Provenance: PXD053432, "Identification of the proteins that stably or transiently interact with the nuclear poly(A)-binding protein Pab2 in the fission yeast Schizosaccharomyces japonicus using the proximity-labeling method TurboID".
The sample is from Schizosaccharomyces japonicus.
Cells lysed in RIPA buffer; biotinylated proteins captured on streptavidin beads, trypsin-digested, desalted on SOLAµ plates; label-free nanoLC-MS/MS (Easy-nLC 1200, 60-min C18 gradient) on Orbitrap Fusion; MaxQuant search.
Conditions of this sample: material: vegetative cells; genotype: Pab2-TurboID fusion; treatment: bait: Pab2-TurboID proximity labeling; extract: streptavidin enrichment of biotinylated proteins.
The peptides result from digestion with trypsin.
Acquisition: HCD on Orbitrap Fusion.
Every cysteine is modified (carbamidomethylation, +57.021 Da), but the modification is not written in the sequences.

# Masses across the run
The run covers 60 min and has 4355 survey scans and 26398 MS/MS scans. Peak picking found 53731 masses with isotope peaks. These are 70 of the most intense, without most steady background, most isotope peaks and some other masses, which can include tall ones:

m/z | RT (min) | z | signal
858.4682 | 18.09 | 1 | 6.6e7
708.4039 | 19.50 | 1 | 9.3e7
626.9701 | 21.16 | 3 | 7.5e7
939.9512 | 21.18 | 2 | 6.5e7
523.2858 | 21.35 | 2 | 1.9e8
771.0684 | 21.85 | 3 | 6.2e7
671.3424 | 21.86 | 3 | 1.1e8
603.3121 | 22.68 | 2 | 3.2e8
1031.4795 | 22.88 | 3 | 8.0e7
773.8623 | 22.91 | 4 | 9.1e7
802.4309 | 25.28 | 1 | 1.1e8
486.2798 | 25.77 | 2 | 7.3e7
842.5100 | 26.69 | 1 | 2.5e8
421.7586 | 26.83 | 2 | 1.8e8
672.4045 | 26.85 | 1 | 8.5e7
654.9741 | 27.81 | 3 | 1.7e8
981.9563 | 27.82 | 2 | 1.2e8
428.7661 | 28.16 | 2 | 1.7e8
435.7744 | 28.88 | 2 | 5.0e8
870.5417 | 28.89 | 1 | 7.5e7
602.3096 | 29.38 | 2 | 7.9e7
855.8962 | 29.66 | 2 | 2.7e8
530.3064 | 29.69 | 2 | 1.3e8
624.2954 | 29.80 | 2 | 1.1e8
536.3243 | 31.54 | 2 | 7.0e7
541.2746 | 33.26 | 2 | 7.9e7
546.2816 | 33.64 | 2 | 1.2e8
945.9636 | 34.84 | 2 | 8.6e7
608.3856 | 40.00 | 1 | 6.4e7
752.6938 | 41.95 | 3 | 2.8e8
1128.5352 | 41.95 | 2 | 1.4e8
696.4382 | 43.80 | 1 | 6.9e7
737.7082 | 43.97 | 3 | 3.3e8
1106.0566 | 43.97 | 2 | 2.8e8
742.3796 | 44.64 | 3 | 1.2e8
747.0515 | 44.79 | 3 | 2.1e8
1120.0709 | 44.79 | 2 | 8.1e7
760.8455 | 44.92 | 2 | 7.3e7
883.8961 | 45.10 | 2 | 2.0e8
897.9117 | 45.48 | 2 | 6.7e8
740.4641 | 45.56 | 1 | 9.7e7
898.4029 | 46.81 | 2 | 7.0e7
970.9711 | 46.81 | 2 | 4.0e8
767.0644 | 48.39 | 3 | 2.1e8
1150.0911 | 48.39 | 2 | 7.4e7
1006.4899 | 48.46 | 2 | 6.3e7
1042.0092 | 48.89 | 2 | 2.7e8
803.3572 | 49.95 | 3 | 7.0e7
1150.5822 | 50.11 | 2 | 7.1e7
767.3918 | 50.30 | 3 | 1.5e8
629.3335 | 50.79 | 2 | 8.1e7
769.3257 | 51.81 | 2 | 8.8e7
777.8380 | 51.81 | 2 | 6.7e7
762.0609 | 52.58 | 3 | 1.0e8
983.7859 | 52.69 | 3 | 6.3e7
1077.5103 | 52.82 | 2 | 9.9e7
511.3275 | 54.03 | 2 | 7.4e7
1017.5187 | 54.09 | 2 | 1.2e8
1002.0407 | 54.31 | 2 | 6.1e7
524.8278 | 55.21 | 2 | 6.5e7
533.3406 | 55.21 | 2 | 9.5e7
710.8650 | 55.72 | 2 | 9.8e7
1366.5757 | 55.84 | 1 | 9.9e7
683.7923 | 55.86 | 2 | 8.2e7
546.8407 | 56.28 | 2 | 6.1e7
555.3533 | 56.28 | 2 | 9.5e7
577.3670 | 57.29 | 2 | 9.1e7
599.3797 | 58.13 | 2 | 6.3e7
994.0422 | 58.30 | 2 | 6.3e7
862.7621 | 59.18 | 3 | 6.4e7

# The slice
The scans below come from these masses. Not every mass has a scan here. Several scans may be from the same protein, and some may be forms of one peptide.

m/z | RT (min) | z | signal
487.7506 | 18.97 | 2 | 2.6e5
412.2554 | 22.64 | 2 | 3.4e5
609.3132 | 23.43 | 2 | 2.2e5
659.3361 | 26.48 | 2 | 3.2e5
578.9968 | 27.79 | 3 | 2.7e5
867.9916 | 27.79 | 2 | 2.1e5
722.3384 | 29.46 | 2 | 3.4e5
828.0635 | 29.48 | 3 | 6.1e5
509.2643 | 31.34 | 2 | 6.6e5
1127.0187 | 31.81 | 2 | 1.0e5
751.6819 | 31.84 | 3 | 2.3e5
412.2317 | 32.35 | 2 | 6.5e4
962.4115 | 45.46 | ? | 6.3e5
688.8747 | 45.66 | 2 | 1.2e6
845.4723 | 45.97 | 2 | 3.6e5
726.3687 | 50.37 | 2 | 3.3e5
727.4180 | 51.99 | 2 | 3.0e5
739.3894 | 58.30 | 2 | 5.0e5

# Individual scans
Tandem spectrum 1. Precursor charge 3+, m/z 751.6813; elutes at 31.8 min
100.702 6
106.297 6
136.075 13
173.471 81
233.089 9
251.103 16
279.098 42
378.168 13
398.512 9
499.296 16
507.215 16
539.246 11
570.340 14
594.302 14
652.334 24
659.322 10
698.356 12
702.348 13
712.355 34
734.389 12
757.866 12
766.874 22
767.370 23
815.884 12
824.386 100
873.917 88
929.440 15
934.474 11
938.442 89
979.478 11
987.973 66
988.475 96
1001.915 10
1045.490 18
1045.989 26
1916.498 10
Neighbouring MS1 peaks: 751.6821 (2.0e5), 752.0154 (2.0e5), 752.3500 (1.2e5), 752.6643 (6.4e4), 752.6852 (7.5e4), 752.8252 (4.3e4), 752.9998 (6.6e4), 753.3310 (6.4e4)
Call: YDVEVDEESPRPGQQTFEK - very high, 99%
Peak annotations: y(5) (652.334), y(8) +PGQ (934.474), y(10)^2 +PR (594.302), y(12)^2 +ES (702.348), y(13)^2 +E (766.874), y(14)^2 +D (824.386), y(15)^2 +V (873.917), y(16)^2 +E (938.442), y(17)^2 +V (987.973), y(18)^2 +D (1045.490), b(2) +YD (279.098), b(3) +V (378.168), b(4) +E (507.215), y(13)-18^2 (757.866), y(14)-17^2 (815.884), y(16)-18^2 (929.440), y(17)-17^2 (979.478), a(2) (251.103), imm Y (136.075), y(13)^2 13C (767.370), y(17)^2 13C (988.475), y(18)^2 13C (1045.989)

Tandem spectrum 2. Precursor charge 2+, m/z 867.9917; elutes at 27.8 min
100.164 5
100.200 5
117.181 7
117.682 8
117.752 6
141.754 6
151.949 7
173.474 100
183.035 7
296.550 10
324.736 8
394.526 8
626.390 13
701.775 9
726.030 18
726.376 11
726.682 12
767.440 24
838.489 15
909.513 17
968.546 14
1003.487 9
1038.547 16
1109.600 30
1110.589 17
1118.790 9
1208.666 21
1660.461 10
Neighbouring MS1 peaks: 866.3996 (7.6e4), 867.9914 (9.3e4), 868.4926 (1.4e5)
Call: KVEAVVAEAAPAAAAAPAK - high, 90%
Peak annotations: y(9) (767.440), y(10) +A (838.489), y(11) +A (909.513), y(12) +E (1038.547), y(13) +A (1109.600), y(14) +V (1208.666), b(6) (626.390), b(10) (968.546)

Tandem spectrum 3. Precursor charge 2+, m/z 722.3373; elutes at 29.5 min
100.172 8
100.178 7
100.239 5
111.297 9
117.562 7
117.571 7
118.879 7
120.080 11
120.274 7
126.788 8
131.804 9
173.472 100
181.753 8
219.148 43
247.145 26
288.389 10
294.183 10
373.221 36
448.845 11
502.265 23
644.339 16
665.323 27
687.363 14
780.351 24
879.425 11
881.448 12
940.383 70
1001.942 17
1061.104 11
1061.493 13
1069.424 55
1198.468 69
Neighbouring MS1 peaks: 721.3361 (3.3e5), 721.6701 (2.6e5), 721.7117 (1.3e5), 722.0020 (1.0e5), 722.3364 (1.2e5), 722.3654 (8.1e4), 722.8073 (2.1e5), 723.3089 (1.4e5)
Call: no confident match
Some peaks fit a peptide that may have been co-isolated: VFEECDYEPTR, 2+, precursor 722.81. Ions: b(2) (247.145), y(3) (373.221), y(4) (502.265), y(5) (665.323), y(6) (780.351), y(7) (940.383), y(8) (1069.424), y(9) (1198.468)

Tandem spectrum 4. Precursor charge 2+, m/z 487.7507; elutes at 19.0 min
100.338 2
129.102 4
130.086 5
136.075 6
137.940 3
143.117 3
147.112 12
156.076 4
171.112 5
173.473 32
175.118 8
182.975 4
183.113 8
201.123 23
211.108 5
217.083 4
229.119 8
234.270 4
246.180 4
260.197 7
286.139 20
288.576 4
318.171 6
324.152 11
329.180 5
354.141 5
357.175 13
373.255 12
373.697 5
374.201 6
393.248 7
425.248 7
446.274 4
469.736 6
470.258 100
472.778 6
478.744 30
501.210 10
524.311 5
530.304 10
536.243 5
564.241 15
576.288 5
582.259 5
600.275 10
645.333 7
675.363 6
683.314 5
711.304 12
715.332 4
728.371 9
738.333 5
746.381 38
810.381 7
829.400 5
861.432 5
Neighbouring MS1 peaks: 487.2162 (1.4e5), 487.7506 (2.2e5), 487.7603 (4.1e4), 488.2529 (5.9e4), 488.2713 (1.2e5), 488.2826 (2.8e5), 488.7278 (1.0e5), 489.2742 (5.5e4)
Call: EVTDHFVK - very high, 99%
Peak annotations: y(1) +K (147.112), y(2) +V (246.180), y(3) +F (393.248), y(4) +H (530.304), y(5) +D (645.333), y(6) +T (746.381), y(6)^2 (373.697), b(2) +EV (229.119), y(1)-18 (129.102), y(1)-17 (130.086), y(6)-18 (728.371), b(2)-18 (211.108), b(5)-18 (564.241), b(6)-18 (711.304), b(7)-18 (810.381), a(2) (201.123), precursor-18^2 (478.744), internal TDH (354.141), internal TDHF (501.210)

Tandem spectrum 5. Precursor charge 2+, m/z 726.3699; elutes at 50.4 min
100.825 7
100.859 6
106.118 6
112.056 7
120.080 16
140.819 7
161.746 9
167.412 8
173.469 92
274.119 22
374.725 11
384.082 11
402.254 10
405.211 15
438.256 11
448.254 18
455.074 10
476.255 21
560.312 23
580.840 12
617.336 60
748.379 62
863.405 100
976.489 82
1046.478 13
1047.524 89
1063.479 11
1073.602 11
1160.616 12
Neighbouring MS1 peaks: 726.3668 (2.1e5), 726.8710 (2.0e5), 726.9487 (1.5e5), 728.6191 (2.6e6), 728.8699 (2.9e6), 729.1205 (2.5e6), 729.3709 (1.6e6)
Call: GSFLALDMGGTNLR - very high, 99%
Peak annotations: y(3) +NLR (402.254), y(5) +GT (560.312), y(6) +G (617.336), y(7) +M (748.379), y(8) +D (863.405), y(9) +L (976.489), y(10) +A (1047.524), y(11) +L (1160.616), b(4) (405.211), b(5) +A (476.255), b(3)-18 (274.119), a(5) (448.254), imm F (120.080)

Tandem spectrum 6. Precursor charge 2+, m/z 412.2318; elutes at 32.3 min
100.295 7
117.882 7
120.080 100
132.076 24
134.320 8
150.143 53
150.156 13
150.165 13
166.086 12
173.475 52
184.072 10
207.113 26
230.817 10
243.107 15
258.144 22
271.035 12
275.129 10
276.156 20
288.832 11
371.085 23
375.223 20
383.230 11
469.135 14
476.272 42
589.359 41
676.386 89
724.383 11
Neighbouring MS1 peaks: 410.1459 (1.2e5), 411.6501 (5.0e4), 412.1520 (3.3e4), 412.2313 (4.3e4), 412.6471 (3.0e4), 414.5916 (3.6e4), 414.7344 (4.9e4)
Call: FSLTVEK - very high, 99%
Peak annotations: y(2) +EK (276.156), y(3) +V (375.223), y(4) +T (476.272), y(5) +L (589.359), y(6) +S (676.386), y(2)-18 (258.144), a(2) (207.113), imm F (120.080)

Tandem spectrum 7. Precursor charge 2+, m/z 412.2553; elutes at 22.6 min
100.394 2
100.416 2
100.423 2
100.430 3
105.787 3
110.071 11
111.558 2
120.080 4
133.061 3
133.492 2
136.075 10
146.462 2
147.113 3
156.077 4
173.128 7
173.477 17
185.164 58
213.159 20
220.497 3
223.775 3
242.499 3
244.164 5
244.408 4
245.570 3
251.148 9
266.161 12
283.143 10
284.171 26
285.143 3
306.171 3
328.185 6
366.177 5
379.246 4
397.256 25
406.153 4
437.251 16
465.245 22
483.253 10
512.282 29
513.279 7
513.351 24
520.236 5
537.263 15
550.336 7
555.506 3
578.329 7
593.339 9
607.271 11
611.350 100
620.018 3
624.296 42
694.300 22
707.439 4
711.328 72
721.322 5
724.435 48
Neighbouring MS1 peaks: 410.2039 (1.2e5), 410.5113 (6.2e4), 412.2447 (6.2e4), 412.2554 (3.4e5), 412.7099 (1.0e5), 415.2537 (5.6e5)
Call: VLVDLHK - very high, 98%
Peak annotations: y(1) +K (147.113), y(2) +H (284.171), y(3) +L (397.256), y(4) +D (512.282), y(5) +V (611.350), y(6) +L (724.435), b(2) +VL (213.159), y(2)-18 (266.161), y(3)-18 (379.246), y(5)-18 (593.339), a(2) (185.164), internal LH (251.148), internal LVD (328.185), internal DLH (366.177), internal VDLH (465.245), imm H (110.071)

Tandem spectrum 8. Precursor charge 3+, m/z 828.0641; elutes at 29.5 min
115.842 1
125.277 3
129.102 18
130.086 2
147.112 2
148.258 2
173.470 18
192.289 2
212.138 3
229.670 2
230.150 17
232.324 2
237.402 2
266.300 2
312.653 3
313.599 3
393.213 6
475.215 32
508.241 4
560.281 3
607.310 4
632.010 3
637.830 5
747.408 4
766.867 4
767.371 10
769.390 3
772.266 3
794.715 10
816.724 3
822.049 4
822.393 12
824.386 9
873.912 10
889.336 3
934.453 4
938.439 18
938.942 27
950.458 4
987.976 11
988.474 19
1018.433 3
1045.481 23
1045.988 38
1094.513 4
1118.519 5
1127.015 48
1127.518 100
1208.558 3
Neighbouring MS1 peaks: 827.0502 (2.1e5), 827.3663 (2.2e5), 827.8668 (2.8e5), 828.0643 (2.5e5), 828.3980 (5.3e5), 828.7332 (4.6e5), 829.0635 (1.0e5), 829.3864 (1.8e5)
Relative to scan 1, the neutral mass is about 229.15 Da heavier. Recurring here: scan 1's y(8), y(13)^2, y(14)^2, y(15)^2, y(16)^2, y(17)^2 and y(18)^2. Moved by the same mass: that scan's b(2) to 508.241 (b(4) here), b(3) to 607.310 (b(5) here).
Call: TKYDVEVDEESPRPGQQTFEK - very high, 99%
Peak annotations: y(1) +K (147.112), y(8) (934.453), y(11)^2 +SPR (637.830), y(13)^2 +EE (766.867), y(14)^2 +D (824.386), y(15)^2 +V (873.912), y(16)^2 +E (938.439), y(17)^2 +V (987.976), y(18)^2 +D (1045.481), y(19)^2 +Y (1127.015), b(2) +TK (230.150), b(3) +Y (393.213), b(4) +D (508.241), b(5) +V (607.310), b(8) +EVD (950.458), y(1)-18 (129.102), y(1)-17 (130.086), y(19)-17^2 (1118.519), b(2)-18 (212.138), precursor-18^3 (822.049), precursor-17^3 (822.393), y(16)^2 13C (938.942), y(17)^2 13C (988.474), y(18)^2 13C (1045.988), y(19)^2 13C (1127.518)

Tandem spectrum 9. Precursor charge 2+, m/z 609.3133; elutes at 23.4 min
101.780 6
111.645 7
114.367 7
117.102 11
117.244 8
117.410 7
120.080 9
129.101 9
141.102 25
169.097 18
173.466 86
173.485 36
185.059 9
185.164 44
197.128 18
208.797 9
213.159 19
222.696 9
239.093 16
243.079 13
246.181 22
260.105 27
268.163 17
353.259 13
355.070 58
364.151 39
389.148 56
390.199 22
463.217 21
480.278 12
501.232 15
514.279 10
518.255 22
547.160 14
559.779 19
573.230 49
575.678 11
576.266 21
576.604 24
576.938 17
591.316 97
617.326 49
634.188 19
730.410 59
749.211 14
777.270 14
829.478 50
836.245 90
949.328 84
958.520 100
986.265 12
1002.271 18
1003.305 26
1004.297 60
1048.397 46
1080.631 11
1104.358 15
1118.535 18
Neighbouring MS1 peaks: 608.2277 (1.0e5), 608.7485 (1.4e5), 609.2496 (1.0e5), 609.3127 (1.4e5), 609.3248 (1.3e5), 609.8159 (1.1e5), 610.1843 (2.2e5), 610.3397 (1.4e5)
Call: VCEVIVQGEGK - very high, 99%
Peak annotations: y(4) (390.199), y(5) +Q (518.255), y(6) +V (617.326), y(7) +I (730.410), y(8) +V (829.478), y(9) +E (958.520), y(10)^2 +C (559.779), b(2) +VC (260.105), b(3) +E (389.148), y(1)-18 (129.101), y(5)-17 (501.232)

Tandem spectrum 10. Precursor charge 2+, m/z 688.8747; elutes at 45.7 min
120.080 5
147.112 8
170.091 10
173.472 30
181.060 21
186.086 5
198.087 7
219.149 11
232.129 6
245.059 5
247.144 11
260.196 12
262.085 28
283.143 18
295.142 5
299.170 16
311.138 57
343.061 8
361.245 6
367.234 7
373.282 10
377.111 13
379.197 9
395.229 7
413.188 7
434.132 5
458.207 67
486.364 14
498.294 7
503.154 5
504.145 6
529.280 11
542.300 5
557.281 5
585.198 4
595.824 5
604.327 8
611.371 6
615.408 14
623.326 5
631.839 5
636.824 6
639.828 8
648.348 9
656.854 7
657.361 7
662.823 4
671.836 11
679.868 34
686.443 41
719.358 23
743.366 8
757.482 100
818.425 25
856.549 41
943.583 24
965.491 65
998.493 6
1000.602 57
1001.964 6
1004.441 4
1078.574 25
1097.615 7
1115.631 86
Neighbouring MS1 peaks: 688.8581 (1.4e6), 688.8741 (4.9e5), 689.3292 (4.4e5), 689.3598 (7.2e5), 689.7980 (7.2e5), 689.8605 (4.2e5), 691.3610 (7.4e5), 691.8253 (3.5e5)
Call: QGLIFVDQDITK - very high, 98%
Peak annotations: y(1) +K (147.112), y(3) +IT (361.245), y(5) +QD (604.327), y(6) +D (719.358), y(7) +V (818.425), y(8) +F (965.491), y(9) +I (1078.574), b(2) +QG (186.086), b(3) +L (299.170), b(4)-17 (395.229), b(5)-17 (542.300), b(9)-18 (998.493), precursor-18^2 (679.868), imm F (120.080)
Probably mixed in: NM(ox)DGSVAAELLLK, 2+, precursor 688.86. Ions: y(2) (260.196), b(2) (262.085), y(3) (373.282), b(3) (377.111), b(4) (434.132), y(4) (486.364), y(5) (615.408), y(6) (686.443), y(7) (757.482), y(8) (856.549), y(9) (943.583), y(10) (1000.602), y(11) (1115.631)

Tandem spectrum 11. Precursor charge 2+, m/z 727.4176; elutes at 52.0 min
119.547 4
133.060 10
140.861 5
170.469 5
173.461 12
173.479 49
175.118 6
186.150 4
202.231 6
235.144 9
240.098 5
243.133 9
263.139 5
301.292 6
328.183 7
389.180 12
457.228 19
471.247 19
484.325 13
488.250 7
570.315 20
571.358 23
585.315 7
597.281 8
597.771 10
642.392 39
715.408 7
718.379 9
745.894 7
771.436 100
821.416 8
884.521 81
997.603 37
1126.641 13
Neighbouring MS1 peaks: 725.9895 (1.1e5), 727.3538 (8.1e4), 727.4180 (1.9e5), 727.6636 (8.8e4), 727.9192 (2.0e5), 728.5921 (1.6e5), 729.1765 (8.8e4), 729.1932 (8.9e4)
Call: VDLELIEASPIVR - very high, 99%
Peak annotations: y(1) +R (175.118), y(4) +PIV (484.325), y(5) +S (571.358), y(6) +A (642.392), y(7) +E (771.436), y(8) +I (884.521), y(9) +L (997.603), y(10) +E (1126.641), b(3) +VDL (328.183), b(4) +E (457.228), b(5) +L (570.315), internal LE (243.133), internal DLEL (471.247)

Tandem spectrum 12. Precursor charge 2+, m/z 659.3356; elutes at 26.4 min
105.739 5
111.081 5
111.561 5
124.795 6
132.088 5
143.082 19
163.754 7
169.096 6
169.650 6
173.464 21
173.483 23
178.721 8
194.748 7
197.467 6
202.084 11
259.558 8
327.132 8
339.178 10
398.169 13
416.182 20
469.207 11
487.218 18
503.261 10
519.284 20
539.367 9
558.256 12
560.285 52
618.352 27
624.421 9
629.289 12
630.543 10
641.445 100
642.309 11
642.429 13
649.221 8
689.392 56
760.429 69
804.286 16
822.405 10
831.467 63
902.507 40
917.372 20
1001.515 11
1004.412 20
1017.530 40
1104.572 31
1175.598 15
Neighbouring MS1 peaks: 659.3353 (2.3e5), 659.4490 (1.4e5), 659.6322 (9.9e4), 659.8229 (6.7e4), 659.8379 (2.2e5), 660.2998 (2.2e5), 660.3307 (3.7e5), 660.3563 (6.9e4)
Call: AAASDAAAAVATEAK - very high, 99%
Peak annotations: y(5) (519.284), y(6) +V (618.352), y(7) +A (689.392), y(8) +A (760.429), y(9) +A (831.467), y(10) +A (902.507), y(11) +D (1017.530), y(12) +S (1104.572), y(13) +A (1175.598), b(2) +AA (143.082), b(5) +ASD (416.182), b(6) +A (487.218), b(7) +A (558.256), b(8) +A (629.289), b(5)-18 (398.169), b(6)-18 (469.207)

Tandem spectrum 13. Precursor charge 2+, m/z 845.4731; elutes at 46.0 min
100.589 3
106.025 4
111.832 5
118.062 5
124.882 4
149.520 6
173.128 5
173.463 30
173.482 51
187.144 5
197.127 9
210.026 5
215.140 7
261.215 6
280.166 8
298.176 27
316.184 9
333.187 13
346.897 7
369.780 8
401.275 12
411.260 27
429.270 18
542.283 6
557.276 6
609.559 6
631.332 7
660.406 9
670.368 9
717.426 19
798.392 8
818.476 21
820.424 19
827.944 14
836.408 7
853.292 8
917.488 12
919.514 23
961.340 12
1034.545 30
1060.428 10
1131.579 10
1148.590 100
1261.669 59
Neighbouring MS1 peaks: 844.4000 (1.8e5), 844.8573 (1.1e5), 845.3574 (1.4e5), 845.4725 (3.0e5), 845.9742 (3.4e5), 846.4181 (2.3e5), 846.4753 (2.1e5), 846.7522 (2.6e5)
Call: LTTIINDTTGTLIASR - very high, 99%
Peak annotations: y(3) +ASR (333.187), y(6) +TLI (660.406), y(7) +G (717.426), y(8) +T (818.476), y(9) +T (919.514), y(10) +D (1034.545), y(11) +N (1148.590), y(12) +I (1261.669), y(12)^2 (631.332), b(2) +LT (215.140), b(3) +T (316.184), b(4) +I (429.270), b(11) (1131.579), b(2)-18 (197.127), b(3)-18 (298.176), b(4)-18 (411.260), a(2) (187.144), a(4) (401.275)

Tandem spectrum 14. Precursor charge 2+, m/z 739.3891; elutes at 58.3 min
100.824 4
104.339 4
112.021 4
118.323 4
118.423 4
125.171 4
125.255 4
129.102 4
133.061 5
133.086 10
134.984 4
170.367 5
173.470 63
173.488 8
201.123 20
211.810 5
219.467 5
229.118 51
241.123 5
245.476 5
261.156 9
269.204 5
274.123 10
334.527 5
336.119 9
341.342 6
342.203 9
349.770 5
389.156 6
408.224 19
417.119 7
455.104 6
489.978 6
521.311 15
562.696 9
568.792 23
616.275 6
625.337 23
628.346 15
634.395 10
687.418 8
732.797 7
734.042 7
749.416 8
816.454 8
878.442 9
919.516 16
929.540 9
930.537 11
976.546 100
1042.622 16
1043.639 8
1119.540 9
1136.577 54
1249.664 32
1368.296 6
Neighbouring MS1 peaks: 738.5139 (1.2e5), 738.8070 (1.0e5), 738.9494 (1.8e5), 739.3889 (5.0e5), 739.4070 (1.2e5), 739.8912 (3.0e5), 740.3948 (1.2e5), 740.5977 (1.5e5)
Call: VELCGGLDLLFNK - very high, 99%
Peak annotations: y(2) +NK (261.156), y(3) +F (408.224), y(4) +L (521.311), y(5) +L (634.395), y(6) +D (749.416), y(8) +GL (919.516), y(9) +G (976.546), y(10) +C (1136.577), y(10)^2 (568.792), y(11) +L (1249.664), y(11)^2 (625.337), b(2) +VE (229.118), b(3) +L (342.203), b(6) +CGG (616.275), y(1)-18 (129.102), y(10)-17 (1119.540), a(2) (201.123), internal LC (274.123)

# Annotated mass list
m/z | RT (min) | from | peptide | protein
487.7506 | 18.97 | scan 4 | EVTDHFVK | hxk1
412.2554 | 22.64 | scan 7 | VLVDLHK | hxk1
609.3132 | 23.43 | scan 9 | VCEVIVQGEGK | hxk1
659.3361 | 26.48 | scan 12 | AAASDAAAAVATEAK | Uncharacterized protein (B6K058)
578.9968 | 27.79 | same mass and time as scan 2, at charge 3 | KVEAVVAEAAPAAAAAPAK | Uncharacterized protein (B6K058)
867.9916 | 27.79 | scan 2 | KVEAVVAEAAPAAAAAPAK | Uncharacterized protein (B6K058)
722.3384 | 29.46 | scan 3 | unknown | -
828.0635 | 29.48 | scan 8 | TKYDVEVDEESPRPGQQTFEK | hxk1
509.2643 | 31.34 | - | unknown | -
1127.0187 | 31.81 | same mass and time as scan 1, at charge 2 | YDVEVDEESPRPGQQTFEK | hxk1
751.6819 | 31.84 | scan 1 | YDVEVDEESPRPGQQTFEK | hxk1
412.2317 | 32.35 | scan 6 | FSLTVEK | frs2
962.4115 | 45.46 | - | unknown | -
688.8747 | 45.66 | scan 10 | QGLIFVDQDITK | hxk1
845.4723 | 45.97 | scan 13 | LTTIINDTTGTLIASR | hxk1
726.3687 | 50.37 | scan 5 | GSFLALDMGGTNLR | hxk1
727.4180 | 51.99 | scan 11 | VDLELIEASPIVR | frs2
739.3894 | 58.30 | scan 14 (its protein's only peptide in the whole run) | VELCGGLDLLFNK | urm1 (rests on one peptide)

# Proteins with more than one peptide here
- Scans 1, 4, 5, 7, 8, 9, 10 and 13: 8 peptides of Phosphotransferase (hxk1, B6K6J9). These scans cover residues 47-54, 84-108, 208-223, 283-303 and 317-335 of its 484 residues.
- Scans 2 and 12: 2 peptides of Uncharacterized protein (SJAG_01247, B6K058). These scans cover residues 105-119 and 128-146 of its 261 residues.
- Scans 6 and 11: 2 peptides of Phenylalanine--tRNA ligase alpha subunit (frs2, B6K4R4). These scans cover residues 180-186 and 482-494 of its 497 residues.